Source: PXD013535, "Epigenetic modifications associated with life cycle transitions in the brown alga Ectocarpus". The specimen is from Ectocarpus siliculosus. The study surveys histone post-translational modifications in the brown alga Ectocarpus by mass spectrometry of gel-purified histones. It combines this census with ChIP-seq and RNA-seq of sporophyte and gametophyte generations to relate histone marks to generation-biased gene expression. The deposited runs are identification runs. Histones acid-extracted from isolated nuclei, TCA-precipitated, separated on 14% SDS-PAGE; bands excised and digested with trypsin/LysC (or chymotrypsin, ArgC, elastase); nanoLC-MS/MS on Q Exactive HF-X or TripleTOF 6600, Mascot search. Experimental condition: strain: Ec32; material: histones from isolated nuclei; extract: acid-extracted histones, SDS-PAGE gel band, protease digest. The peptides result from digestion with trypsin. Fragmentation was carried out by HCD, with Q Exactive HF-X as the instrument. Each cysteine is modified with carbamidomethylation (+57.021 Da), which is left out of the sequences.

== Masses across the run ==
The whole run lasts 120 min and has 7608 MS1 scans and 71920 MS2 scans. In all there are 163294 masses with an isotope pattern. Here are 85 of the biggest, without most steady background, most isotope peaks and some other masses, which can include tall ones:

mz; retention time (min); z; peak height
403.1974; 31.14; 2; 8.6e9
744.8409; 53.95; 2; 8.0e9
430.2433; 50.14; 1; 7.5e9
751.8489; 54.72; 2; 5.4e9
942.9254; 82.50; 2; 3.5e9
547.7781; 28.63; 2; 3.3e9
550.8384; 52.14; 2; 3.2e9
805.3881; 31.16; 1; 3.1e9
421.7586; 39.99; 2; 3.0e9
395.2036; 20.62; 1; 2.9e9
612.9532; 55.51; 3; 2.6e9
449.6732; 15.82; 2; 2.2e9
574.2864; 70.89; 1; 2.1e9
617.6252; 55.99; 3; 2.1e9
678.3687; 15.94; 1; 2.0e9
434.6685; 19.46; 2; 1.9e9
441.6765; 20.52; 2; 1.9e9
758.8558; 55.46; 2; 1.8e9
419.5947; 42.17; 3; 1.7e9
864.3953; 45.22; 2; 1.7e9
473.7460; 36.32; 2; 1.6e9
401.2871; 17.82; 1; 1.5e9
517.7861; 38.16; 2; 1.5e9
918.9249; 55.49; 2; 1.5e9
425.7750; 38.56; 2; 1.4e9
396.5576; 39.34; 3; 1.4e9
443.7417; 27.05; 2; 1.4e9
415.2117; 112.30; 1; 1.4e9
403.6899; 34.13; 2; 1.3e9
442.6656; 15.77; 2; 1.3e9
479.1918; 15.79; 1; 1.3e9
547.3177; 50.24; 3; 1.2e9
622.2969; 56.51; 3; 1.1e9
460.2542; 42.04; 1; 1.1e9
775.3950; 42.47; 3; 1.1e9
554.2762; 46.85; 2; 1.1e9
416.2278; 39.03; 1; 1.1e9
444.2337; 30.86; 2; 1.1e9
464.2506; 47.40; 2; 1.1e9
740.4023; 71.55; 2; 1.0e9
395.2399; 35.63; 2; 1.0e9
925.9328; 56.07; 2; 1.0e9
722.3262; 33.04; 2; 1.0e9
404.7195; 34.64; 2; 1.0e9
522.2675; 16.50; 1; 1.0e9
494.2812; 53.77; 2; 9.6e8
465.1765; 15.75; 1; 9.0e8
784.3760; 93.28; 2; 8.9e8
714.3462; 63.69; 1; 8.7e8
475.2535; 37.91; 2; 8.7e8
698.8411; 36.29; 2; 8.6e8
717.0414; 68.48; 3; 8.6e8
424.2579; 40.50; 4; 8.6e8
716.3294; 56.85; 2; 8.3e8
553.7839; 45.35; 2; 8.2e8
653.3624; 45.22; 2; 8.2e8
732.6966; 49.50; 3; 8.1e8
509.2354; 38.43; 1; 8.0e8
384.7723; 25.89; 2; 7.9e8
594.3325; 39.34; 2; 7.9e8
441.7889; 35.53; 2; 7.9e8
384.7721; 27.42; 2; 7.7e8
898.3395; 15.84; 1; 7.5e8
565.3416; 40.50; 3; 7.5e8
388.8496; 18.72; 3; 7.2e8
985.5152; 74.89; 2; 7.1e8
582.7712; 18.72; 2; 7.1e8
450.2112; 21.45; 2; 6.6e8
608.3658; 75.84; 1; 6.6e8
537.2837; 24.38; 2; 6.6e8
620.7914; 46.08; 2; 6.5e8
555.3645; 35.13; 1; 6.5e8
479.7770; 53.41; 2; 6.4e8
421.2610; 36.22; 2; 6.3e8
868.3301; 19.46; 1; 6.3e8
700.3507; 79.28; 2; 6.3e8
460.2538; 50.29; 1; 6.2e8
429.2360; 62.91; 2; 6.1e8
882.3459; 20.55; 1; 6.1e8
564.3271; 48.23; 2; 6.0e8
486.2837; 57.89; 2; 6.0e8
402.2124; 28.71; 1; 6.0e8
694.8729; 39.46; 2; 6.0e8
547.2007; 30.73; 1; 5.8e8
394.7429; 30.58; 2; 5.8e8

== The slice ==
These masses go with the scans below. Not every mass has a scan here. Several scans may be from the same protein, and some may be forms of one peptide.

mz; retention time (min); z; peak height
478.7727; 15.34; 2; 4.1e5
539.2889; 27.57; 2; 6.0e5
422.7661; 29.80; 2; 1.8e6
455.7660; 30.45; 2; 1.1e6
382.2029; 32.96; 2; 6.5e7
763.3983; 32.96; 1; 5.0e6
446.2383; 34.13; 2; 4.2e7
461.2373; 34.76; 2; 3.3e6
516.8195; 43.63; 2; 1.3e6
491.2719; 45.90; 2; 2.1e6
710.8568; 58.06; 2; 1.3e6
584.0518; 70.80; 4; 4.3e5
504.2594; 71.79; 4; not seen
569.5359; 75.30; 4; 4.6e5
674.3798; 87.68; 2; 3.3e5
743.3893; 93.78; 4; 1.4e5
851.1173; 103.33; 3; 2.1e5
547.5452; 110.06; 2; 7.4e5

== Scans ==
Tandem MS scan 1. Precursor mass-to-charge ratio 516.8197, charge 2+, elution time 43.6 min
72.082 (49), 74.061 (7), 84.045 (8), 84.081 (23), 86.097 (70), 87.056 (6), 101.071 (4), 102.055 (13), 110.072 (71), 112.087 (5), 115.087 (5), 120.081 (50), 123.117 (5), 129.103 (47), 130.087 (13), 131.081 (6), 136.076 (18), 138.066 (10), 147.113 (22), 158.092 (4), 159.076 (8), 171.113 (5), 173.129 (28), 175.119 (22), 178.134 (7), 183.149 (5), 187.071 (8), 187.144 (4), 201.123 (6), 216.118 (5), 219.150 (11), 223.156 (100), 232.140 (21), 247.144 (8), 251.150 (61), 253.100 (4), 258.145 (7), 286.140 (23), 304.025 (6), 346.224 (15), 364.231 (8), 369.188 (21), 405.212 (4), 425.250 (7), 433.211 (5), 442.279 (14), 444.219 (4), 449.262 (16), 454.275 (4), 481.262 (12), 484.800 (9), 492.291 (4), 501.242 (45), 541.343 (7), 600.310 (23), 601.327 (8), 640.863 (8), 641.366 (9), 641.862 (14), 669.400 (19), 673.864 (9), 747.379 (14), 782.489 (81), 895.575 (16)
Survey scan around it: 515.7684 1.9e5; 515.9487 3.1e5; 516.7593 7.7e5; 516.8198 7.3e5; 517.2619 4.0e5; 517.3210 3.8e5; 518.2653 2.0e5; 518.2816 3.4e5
Assignments: y(1) 175.12 | y(2) 232.14 | y(4) 442.28 | y(5) 541.34 | y(6) 669.40 | y(7) 782.49 | y(8) 895.58 | b(2) 251.15 | b(3) 364.23 | b(4) 492.29 | y(1)-NH3 158.09 | y(4)-NH3 425.25 | b(3)-H2O 346.22 | a(2) 223.16 | int LG 171.11 | imm. V 72.08 | imm. Q-NH3 84.05 | imm. L/I 86.10 | imm. Q 101.07 | imm. H 110.07 | imm. R-NH3 112.09
Matches:
1. HIIQVPLGR (confidence 99%)
Source protein: Bcs1 aaa-type ATPase, putative (Esi_0002_0193, D7FQ69)
Probable second peptide in the scan: ADVFVGPDGR [z=2] - b(2) 187.07 | b(3) 286.14 | y(4) 444.22 | y(5) 501.24 | y(6) 600.31 | y(7) 747.38

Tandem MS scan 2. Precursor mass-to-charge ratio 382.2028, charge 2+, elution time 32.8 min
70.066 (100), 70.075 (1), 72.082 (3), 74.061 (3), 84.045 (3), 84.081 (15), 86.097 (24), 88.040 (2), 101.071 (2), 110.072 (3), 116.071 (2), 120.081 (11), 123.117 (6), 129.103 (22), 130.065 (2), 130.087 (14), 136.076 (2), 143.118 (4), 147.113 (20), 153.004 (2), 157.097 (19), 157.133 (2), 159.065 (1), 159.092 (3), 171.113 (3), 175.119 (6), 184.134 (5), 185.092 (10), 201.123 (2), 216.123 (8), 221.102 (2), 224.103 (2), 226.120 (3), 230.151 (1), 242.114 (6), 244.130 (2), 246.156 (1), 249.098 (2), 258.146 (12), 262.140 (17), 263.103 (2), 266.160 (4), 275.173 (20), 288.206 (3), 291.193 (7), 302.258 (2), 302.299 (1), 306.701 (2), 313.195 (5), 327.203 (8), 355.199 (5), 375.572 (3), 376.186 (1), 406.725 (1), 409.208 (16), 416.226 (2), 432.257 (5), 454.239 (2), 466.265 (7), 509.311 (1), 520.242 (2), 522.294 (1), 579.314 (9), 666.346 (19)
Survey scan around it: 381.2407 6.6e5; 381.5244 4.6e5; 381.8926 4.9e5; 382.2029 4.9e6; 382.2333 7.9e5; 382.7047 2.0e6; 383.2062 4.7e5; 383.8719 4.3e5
Assignments: y(1) 147.11 | y(2) 262.14 | y(3) 409.21 | b(2) 201.12 | b(3) 258.15 | b(4) 355.20 | y(1)-H2O 129.10 | y(1)-NH3 130.09 | y(2)-H2O 244.13 | a(1) 74.06 | a(3) 230.15 | a(4) 327.20 | int VG 157.10 | int FD 263.10 | imm. P 70.07 | imm. V 72.08 | imm. K-NH3 84.08 | imm. D 88.04 | imm. F 120.08
Matches:
1. TVGPFDK (confidence 90%)
Source protein: cGMP-dependent protein kinase (Esi_0127_0026, D7FJ47)

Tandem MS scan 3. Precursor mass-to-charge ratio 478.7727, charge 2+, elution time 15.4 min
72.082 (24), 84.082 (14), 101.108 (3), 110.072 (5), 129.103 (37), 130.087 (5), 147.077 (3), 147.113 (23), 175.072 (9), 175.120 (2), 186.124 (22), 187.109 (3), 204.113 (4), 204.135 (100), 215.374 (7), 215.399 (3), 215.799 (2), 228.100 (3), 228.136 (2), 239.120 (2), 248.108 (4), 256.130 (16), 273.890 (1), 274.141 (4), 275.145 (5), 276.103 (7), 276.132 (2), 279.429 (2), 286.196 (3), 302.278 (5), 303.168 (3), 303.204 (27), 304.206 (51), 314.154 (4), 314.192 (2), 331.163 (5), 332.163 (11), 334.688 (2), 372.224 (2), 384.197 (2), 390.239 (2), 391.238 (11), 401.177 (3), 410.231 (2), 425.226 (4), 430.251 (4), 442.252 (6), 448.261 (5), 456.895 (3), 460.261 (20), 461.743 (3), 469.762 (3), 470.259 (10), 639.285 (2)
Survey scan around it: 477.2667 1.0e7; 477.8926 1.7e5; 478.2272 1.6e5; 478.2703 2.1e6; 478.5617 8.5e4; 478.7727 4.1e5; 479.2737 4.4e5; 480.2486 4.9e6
Assignments: nothing assigned
Matches: none found

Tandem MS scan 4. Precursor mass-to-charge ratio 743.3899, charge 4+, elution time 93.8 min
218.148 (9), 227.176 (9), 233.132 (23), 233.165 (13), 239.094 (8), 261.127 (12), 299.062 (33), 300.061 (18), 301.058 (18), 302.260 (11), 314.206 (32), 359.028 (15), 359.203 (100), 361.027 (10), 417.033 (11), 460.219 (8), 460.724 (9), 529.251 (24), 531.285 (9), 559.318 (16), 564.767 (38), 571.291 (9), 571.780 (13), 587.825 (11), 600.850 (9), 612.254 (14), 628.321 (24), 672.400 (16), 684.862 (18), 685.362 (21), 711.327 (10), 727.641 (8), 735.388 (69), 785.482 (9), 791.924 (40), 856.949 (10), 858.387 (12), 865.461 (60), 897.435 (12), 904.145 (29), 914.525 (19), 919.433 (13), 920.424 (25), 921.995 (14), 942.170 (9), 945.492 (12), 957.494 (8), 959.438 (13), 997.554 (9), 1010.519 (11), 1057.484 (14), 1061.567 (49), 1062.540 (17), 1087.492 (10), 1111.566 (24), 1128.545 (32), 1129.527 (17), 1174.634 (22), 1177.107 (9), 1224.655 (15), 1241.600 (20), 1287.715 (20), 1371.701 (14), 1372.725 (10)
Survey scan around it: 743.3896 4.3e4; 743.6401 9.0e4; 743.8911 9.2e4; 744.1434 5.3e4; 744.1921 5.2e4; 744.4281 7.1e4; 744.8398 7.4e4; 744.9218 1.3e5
Assignments: y(3) 359.20 | y(5) 571.29 | y(10)^2 571.78 | y(11)^2 628.32 | y(12)^2 684.86 | y(13)^2 735.39 | y(14)^2 791.92 | y(15)^2 865.46 | y(16)^2 922.00 | y(24)^3 904.15 | b(2) 261.13 | b(9) 1057.48 | b(9)^2 529.25 | b(10) 1128.55 | b(10)^2 564.77 | b(11) 1241.60 | y(15)-NH3^2 856.95 | a(2) 233.13 | int LL 227.18 | y(12)^2 iso1 685.36
Matches:
1. M[Oxidation]LGERPEVEALFLTLLQASREPDPSR (confidence 90%)
Source protein: Phosphoinositide phospholipase C (Esi_0000_0131, D8LB03)

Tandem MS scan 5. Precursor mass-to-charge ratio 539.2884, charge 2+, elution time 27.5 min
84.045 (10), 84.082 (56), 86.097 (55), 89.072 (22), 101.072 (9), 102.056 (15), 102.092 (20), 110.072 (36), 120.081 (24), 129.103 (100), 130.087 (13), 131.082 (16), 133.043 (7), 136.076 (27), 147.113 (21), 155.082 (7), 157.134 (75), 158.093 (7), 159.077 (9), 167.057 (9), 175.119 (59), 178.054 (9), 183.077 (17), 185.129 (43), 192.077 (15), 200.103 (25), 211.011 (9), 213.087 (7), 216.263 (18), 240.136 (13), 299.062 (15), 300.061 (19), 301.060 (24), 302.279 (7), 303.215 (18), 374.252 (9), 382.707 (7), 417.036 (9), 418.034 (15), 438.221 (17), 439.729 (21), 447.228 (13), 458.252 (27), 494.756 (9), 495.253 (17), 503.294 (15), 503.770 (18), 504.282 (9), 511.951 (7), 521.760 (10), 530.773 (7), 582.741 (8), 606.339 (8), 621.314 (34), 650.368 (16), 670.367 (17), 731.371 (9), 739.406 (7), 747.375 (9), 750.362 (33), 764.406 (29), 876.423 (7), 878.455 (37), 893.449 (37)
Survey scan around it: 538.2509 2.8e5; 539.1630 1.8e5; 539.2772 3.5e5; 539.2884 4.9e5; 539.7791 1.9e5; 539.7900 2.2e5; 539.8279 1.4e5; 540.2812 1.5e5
Assignments: y(1) 175.12 | y(2) 303.22 | y(3) 374.25 | y(4) 503.29 | y(5) 650.37 | y(6) 764.41 | y(6)^2 382.71 | y(7) 893.45 | y(7)^2 447.23 | y(8)^2 503.77 | b(2) 185.13 | y(1)-NH3 158.09 | y(6)-NH3 747.38 | y(7)-NH3 876.42 | y(7)-H2O^2 438.22 | y(8)-NH3^2 495.25 | a(2) 157.13 | precursor-NH3^2 530.77 | imm. E-H2O 84.05 | imm. K-NH3 84.08 | imm. L/I 86.10 | imm. E 102.06 | imm. F 120.08
Matches:
1. ALENFEAKR (confidence 99%)
Source protein: Bcs1 aaa-type ATPase, putative (Esi_0002_0193, D7FQ69)

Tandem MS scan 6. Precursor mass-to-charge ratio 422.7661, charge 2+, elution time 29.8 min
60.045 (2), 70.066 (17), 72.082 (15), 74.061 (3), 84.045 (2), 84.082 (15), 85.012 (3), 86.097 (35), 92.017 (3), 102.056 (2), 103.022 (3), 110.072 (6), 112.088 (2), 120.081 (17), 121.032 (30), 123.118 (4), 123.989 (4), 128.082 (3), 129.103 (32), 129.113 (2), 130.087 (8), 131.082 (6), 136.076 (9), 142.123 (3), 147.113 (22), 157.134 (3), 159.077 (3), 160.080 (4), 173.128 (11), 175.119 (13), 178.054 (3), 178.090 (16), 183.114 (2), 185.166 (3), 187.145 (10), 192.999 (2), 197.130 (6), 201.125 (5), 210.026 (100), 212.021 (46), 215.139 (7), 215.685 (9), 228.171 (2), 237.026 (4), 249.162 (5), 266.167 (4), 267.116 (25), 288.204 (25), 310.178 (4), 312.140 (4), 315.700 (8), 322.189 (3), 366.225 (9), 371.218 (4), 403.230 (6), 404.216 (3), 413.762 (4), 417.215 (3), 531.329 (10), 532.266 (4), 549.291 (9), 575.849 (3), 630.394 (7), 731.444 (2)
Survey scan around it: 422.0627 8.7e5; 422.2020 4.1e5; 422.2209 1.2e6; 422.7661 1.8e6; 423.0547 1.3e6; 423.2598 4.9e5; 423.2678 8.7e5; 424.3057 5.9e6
Assignments: y(1) 175.12 | y(2) 288.20 | y(3) 403.23 | y(4) 531.33 | y(4)^2 266.17 | y(5) 630.39 | y(5)^2 315.70 | y(6) 731.44 | y(6)^2 366.23 | b(2) 215.14 | b(2)-H2O 197.13 | a(2) 187.15 | precursor-H2O^2 413.76 | imm. V 72.08 | imm. T 74.06 | imm. K-NH3 84.08 | imm. L/I 86.10 | imm. R-NH3 112.09 | imm. R 129.11
Matches:
1. LTVKDLR (confidence 99%)
Source protein: Mediator of DNA damage checkpoint protein 1 (Esi_0049_0100, D7G2Z1)

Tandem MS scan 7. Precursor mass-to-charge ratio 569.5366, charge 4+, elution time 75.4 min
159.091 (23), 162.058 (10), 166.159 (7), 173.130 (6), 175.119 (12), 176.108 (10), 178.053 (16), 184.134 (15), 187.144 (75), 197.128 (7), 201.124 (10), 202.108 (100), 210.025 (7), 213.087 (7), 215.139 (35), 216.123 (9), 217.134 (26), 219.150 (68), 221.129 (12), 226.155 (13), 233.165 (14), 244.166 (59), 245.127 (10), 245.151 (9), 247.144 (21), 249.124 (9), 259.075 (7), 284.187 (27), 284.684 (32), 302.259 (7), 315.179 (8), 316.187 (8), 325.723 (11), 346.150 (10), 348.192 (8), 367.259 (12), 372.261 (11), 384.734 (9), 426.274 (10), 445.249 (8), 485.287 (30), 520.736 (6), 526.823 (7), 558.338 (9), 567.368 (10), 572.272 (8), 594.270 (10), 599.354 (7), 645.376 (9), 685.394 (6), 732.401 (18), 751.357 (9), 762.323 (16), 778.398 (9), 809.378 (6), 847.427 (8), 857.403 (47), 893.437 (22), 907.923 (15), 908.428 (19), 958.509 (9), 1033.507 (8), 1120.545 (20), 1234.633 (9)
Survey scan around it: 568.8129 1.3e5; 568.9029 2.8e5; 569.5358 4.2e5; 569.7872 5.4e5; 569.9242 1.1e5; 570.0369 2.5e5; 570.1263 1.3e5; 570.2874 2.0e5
Assignments: y(2) 244.17 | y(3) 372.26 | y(4) 558.34 | y(5) 645.38 | y(6) 732.40 | y(7) 847.43 | y(8) 1033.51 | y(9) 1120.55 | y(12)^2 751.36 | y(14)^2 857.40 | y(15)^2 907.92 | b(2) 247.14 | b(3) 348.19 | y(2)-H2O 226.16 | a(2) 219.15 | int TLT 316.19 | int PDMHL 594.27 | imm. W 159.09 | y(15)^2 iso1 908.43
Matches:
1. VFTLTPDMHLSWDSSWKPK (confidence 99%)
Source protein: Phosphoinositide phospholipase C (Esi_0000_0131, D8LB03)

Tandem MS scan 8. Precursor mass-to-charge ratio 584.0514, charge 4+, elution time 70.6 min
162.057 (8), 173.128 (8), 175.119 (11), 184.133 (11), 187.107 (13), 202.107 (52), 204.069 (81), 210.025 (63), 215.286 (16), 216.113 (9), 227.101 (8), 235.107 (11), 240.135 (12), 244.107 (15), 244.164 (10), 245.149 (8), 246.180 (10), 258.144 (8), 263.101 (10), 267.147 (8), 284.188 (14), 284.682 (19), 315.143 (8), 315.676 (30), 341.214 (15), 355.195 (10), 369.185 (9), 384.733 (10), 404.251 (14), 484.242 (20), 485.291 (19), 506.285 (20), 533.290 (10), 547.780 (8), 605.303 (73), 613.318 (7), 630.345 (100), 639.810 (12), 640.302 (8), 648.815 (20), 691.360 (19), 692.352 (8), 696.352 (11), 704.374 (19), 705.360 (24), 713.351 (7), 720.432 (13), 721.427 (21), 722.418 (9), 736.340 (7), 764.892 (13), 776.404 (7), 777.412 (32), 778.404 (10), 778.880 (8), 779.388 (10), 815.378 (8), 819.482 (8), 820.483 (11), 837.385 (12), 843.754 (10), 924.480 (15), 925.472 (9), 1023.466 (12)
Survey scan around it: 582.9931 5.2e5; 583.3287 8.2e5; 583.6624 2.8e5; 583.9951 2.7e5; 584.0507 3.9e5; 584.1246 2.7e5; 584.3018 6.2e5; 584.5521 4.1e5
Assignments: y(3) 404.25 | y(4) 533.29 | y(4)^2 267.15 | y(5) 630.35 | y(5)^2 315.68 | y(6) 777.41 | y(7) 924.48 | b(5) 605.30 | b(6) 704.37 | b(9)^2 547.78 | b(11)^2 648.82 | b(12)^2 705.36 | b(13)^2 778.88 | y(2)-H2O 258.14 | y(5)-NH3 613.32 | b(11)-H2O^2 639.81 | b(11)-NH3^2 640.30 | b(12)-H2O^2 696.35 | int PEK 355.20 | int PEKE 484.24 | b(13)^2 iso1 779.39
Matches:
1. YRLGDVKDFDSLFFPEKEK (confidence 99%)
Source protein: Bcs1 aaa-type ATPase, putative (Esi_0002_0193, D7FQ69)

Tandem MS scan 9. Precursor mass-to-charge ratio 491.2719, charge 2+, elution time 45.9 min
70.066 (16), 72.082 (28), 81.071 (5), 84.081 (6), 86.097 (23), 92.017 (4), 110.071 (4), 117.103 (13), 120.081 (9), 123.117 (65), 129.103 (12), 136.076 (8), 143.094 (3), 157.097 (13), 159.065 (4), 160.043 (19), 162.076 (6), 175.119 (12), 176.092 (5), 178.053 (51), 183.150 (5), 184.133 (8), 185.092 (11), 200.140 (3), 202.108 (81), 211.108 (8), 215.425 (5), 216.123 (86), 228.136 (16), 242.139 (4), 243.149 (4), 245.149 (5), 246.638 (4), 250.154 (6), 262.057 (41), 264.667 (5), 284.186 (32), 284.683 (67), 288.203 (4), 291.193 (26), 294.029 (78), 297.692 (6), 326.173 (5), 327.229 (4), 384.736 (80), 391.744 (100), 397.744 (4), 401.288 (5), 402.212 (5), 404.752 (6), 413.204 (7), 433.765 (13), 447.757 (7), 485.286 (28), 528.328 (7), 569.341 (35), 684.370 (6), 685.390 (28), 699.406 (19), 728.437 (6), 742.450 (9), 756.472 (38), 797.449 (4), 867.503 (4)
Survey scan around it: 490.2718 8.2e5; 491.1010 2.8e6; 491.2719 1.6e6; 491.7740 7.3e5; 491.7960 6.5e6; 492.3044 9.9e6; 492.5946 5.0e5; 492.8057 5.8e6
Assignments: y(1) 175.12 | y(2) 288.20 | y(5) 569.34 | y(6) 684.37 | y(7) 797.45 | y(8)^2 447.76 | b(2) 185.09 | b(4) 413.20 | y(4)-NH3^2 228.14 | a(2) 157.10 | imm. P 70.07 | imm. L/I 86.10
Matches:
1. SPLDPSPLR (confidence 90%)
Source protein: Bcs1 aaa-type ATPase, putative (Esi_0002_0193, D7FQ69)

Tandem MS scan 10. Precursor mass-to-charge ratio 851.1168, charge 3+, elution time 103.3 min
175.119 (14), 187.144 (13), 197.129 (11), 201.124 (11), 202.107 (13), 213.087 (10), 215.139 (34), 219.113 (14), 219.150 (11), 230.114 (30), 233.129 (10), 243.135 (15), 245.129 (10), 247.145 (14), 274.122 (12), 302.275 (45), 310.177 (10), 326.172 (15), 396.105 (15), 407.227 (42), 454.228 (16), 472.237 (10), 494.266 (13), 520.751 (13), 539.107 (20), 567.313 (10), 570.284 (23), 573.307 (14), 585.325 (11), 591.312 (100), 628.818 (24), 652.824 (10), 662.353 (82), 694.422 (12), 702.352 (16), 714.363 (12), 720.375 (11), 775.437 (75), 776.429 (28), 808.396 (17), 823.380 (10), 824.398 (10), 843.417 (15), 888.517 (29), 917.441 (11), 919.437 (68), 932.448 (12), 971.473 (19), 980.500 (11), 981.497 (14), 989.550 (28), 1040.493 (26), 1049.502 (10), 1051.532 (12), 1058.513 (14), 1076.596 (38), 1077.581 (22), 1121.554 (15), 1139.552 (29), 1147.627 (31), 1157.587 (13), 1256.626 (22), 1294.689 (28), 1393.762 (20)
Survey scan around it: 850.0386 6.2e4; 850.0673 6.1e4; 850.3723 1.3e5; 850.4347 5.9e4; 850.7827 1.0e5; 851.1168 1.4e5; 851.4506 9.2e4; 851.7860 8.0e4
Assignments: y(2) 310.18 | y(3) 407.23 | y(4) 494.27 | y(5) 591.31 | y(6) 662.35 | y(7) 775.44 | y(8) 888.52 | y(9) 989.55 | y(10) 1076.60 | y(11) 1147.63 | y(12) 1294.69 | y(13) 1393.76 | b(2) 243.14 | b(4) 472.24 | b(5) 585.33 | b(6) 714.36 | b(7) 843.42 | b(8) 971.47 | b(9) 1058.51 | b(10) 1157.59 | b(11) 1256.63 | y(5)-H2O 573.31 | b(3)-H2O 326.17 | b(4)-H2O 454.23 | b(5)-H2O 567.31 | b(9)-H2O 1040.49 | b(10)-H2O 1139.55 | a(2) 215.14 | int FA 219.11 | int VF-CO 219.15 | int TQ 230.11 | int VF 247.15
Matches:
1. EITQLEEQSVVFASTLLAPSPYK isolated at M+1 (confidence 99%)
Source protein: Dolichyl-diphosphooligosaccharide--protein glycosyltransferase subunit 1 (RPN1, D7FKM8)

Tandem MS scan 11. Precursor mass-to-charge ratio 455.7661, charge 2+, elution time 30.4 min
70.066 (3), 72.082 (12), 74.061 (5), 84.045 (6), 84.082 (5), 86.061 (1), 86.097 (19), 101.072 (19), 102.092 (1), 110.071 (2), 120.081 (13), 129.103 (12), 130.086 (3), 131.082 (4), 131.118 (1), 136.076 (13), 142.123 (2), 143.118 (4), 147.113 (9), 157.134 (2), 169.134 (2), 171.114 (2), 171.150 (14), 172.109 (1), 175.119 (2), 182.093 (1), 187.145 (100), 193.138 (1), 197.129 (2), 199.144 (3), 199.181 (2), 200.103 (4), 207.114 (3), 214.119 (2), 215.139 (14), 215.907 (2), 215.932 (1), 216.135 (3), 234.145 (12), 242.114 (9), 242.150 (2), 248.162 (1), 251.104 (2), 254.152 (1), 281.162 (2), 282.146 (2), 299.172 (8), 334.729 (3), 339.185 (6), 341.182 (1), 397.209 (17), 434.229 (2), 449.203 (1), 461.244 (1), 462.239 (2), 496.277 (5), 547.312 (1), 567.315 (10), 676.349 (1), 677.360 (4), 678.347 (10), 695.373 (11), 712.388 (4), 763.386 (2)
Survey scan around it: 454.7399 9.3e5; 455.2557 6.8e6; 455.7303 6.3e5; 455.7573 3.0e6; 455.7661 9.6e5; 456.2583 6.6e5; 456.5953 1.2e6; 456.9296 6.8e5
Assignments: nothing assigned
Matches: no peptide assigned

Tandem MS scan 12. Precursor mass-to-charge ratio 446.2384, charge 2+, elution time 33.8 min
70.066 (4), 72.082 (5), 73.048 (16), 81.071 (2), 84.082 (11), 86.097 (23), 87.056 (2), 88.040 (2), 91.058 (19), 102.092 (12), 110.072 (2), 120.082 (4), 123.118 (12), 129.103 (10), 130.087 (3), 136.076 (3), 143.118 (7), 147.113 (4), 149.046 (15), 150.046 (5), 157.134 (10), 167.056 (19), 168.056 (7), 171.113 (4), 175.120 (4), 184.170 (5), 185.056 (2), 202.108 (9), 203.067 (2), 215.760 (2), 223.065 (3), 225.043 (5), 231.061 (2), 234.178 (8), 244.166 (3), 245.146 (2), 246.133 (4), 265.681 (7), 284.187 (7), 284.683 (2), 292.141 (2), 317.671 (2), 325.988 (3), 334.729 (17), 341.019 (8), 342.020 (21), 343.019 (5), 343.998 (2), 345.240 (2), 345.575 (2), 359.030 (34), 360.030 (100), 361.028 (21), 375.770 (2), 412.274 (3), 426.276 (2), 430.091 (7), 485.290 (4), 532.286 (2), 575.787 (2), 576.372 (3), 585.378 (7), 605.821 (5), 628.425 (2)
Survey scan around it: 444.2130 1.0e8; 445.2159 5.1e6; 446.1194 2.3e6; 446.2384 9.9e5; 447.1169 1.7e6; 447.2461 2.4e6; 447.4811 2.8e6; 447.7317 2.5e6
Assignments: y(1) 175.12 | y(5)^2 317.67 | b(2) 171.11 | a(2) 143.12 | imm. P 70.07 | imm. L/I 86.10 | imm. N 87.06 | imm. F 120.08
Matches:
1. IGSPNFTR (confidence 25%)
Source protein: Uncharacterized protein (Esi_0009_0099, D8LTQ7), if the peptide is right

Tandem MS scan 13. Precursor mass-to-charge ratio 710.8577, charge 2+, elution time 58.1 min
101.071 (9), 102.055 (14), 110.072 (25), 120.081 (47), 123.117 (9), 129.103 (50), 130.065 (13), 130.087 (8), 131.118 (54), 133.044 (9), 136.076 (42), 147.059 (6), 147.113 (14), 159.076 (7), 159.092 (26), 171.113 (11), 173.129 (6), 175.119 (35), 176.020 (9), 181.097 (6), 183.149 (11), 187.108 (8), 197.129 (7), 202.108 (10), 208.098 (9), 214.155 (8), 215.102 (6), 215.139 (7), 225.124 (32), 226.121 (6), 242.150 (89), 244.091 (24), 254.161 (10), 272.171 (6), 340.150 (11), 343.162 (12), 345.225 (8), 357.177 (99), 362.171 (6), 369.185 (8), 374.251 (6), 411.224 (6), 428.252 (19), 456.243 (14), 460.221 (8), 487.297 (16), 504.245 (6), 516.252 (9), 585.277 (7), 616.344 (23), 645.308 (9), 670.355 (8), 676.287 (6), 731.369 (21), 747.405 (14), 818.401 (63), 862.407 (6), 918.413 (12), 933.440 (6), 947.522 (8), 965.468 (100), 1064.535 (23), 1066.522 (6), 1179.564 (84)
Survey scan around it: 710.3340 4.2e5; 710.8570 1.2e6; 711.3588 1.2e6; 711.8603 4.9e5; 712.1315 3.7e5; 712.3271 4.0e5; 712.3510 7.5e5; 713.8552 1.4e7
Assignments: y(1) 175.12 | y(3) 345.23 | y(5) 487.30 | y(6) 616.34 | y(7) 731.37 | y(8) 818.40 | y(9) 965.47 | y(10) 1064.54 | y(11) 1179.56 | b(2) 242.15 | b(3) 357.18 | b(4) 456.24 | y(12)-H2O^2 645.31 | b(2)-NH3 225.12 | b(3)-NH3 340.15 | a(2) 214.16 | a(4) 428.25 | int AV 171.11 | int DV-CO 187.11 | int DV 215.10 | int QD 244.09 | int QDV 343.16 | int DVF 362.17 | imm. Q 101.07 | imm. E 102.06 | imm. F 120.08
Matches:
1. LQDVFSDEAAAVR (confidence 99%)
Source protein: Bcs1 aaa-type ATPase, putative (Esi_0002_0193, D7FQ69)

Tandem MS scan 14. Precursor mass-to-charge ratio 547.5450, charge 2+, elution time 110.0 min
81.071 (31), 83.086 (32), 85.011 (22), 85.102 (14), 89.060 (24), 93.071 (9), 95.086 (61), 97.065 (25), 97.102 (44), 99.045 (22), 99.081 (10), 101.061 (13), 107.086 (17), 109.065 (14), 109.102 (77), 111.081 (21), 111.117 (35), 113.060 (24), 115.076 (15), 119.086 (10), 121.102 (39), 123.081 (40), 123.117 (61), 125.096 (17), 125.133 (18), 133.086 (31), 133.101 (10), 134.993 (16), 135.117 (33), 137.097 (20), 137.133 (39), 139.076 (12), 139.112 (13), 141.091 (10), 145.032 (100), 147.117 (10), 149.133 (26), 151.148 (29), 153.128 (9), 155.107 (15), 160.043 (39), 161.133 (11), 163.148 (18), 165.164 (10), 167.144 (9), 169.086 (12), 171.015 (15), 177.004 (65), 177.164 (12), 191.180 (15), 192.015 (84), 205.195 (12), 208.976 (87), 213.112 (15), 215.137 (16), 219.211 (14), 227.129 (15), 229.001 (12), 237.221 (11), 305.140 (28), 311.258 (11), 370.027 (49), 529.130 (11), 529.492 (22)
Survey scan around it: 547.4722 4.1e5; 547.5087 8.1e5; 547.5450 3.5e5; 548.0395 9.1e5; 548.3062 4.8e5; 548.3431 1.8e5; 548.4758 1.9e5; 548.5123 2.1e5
Assignments: nothing assigned
Matches: unassigned

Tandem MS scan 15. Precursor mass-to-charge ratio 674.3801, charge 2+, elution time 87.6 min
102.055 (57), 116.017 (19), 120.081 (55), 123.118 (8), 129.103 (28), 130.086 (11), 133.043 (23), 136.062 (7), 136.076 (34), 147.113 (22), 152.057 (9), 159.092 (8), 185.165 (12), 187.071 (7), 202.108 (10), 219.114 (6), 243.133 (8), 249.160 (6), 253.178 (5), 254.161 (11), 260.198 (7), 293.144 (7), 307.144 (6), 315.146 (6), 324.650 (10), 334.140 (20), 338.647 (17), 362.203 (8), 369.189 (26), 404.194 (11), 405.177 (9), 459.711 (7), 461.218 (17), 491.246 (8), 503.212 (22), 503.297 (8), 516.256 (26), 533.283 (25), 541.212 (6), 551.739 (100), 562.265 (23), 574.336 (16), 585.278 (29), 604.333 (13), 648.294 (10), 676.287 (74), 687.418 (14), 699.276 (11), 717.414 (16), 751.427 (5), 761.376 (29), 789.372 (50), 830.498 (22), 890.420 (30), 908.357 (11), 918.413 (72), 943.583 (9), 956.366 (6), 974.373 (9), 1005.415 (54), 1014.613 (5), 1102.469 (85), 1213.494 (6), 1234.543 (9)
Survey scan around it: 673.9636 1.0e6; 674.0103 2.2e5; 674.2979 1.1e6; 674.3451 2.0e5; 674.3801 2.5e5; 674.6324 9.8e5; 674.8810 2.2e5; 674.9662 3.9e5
Assignments: y(1) 147.11 | y(4) 362.20 | y(5) 491.25 | y(6) 604.33 | y(7) 717.41 | y(8) 830.50 | y(9) 943.58 | y(10) 1014.61 | b(2) 187.07 | b(3) 334.14 | b(4) 405.18 | y(1)-H2O 129.10 | y(1)-NH3 130.09 | imm. E 102.06 | imm. F 120.08
Matches:
1. ADFALLLLESGAK (confidence 99%)
Source protein: Ankyrin (Esi_0046_0092, D7G1Y0)

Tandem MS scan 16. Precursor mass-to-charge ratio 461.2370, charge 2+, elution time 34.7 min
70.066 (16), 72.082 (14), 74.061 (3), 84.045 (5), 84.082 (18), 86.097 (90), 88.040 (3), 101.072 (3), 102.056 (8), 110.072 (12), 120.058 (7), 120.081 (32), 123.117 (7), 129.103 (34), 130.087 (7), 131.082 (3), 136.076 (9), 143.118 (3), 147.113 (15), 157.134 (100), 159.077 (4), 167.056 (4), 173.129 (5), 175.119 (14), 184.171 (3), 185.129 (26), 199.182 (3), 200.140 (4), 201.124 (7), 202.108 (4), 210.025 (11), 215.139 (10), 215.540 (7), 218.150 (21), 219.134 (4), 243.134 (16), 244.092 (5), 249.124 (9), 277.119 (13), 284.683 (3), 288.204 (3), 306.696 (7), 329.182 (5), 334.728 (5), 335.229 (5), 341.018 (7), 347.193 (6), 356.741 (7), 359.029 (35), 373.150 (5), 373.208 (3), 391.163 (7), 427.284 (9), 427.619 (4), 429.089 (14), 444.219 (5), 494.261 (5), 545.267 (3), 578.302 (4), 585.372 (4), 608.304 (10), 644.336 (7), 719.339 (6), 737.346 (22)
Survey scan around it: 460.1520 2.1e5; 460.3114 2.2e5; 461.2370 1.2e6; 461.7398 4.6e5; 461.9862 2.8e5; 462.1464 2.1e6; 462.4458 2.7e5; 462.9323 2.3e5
Relative to scan 5, this peptide measures about 156.10 Da lighter. Recurring here: scan 5's b(2). Moved by the same mass: that scan's y(2) to 147.11 (y(1) here), y(3) to 218.15 (y(2) here), y(4) to 347.19 (y(3) here), y(5) to 494.26 (y(4) here), y(6) to 608.30 (y(5) here).
Assignments: y(1) 147.11 | y(2) 218.15 | y(3) 347.19 | y(4) 494.26 | y(5) 608.30 | y(6) 737.35 | b(2) 185.13 | y(1)-H2O 129.10 | y(1)-NH3 130.09 | y(2)-H2O 200.14 | y(2)-NH3 201.12 | y(3)-H2O 329.18 | y(6)-H2O 719.34 | a(2) 157.13 | int LE-CO 215.14 | int LE 243.13 | int EN 244.09 | int FE-CO 249.12 | int FE 277.12 | int ENF-H2O 373.15 | int ENF 391.16 | imm. E-H2O 84.05 | imm. K-NH3 84.08 | imm. L/I 86.10 | imm. E 102.06 | imm. F 120.08
Matches:
1. ALENFEAK (confidence 99%)
Source protein: Bcs1 aaa-type ATPase, putative (Esi_0002_0193, D7FQ69)

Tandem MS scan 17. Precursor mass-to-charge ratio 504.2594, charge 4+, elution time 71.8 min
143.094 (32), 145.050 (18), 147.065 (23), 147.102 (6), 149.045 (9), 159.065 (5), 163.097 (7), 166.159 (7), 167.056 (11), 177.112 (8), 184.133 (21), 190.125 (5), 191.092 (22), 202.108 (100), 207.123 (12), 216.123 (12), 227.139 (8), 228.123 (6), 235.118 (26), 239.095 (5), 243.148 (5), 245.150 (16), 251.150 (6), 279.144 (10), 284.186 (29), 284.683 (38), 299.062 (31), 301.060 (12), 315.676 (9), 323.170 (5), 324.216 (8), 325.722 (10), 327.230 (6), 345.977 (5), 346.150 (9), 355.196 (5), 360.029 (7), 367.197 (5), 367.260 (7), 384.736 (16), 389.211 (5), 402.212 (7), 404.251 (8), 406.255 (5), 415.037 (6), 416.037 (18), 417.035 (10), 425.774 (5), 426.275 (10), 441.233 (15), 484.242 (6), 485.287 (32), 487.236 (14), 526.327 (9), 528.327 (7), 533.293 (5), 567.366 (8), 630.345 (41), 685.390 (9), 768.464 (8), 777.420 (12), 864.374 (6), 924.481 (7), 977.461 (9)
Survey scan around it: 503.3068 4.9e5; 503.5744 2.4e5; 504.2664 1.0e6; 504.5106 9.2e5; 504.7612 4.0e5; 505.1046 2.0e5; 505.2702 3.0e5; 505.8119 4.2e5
Compared with scan 8, this peptide measures about 319.17 Da lighter. Recurring here: that scan's y(3), y(4), y(5), y(5)^2, y(6) and y(7).
Assignments: y(3) 404.25 | y(4) 533.29 | y(5) 630.35 | y(5)^2 315.68 | y(6) 777.42 | y(6)^2 389.21 | y(7) 924.48 | b(9) 977.46 | b(4)-H2O 367.20
Matches:
1. LGDVKDFDSLFFPEKEK (confidence 90%)
Source protein: Bcs1 aaa-type ATPase, putative (Esi_0002_0193, D7FQ69)

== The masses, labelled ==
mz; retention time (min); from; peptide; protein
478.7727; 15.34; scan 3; not assigned; -
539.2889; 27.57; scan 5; ALENFEAKR; Bcs1 aaa-type ATPase, putative (D7FQ69)
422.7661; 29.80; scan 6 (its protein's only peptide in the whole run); LTVKDLR; Mediator of DNA damage checkpoint protein 1 (D7G2Z1) (rests on one peptide)
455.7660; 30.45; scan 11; not assigned; -
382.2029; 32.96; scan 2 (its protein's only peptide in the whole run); TVGPFDK; cGMP-dependent protein kinase (D7FJ47) (rests on one peptide)
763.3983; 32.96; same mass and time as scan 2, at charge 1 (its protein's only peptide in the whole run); TVGPFDK; cGMP-dependent protein kinase (D7FJ47) (rests on one peptide)
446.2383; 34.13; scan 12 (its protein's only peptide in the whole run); IGSPNFTR (only a guess); Uncharacterized protein (D8LTQ7), if the peptide is right (rests on one peptide)
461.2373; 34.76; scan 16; ALENFEAK; Bcs1 aaa-type ATPase, putative (D7FQ69)
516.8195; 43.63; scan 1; HIIQVPLGR; Bcs1 aaa-type ATPase, putative (D7FQ69)
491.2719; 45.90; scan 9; SPLDPSPLR; Bcs1 aaa-type ATPase, putative (D7FQ69)
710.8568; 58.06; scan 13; LQDVFSDEAAAVR; Bcs1 aaa-type ATPase, putative (D7FQ69)
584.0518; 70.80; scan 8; YRLGDVKDFDSLFFPEKEK; Bcs1 aaa-type ATPase, putative (D7FQ69)
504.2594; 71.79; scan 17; LGDVKDFDSLFFPEKEK; Bcs1 aaa-type ATPase, putative (D7FQ69)
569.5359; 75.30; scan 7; VFTLTPDMHLSWDSSWKPK; Phosphoinositide phospholipase C (D8LB03)
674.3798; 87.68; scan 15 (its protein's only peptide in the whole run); ADFALLLLESGAK; Ankyrin (D7G1Y0) (rests on one peptide)
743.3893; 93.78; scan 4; M[Oxidation]LGERPEVEALFLTLLQASREPDPSR; Phosphoinositide phospholipase C (D8LB03)
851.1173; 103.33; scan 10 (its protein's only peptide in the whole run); EITQLEEQSVVFASTLLAPSPYK isolated at M+1; RPN1 (rests on one peptide)
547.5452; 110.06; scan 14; not assigned; -

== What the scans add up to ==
- Scans 1, 5, 8, 9, 13, 16 and 17: 7 peptides of Bcs1 aaa-type ATPase, putative (Esi_0002_0193, D7FQ69). These scans cover residues 314-322, 326-344, 348-356, 394-402 and 795-807 of its 852 residues.
- Scans 4 and 7: 2 peptides of Phosphoinositide phospholipase C (Esi_0000_0131, D8LB03). These scans cover residues 35-53 and 201-226 of its 664 residues.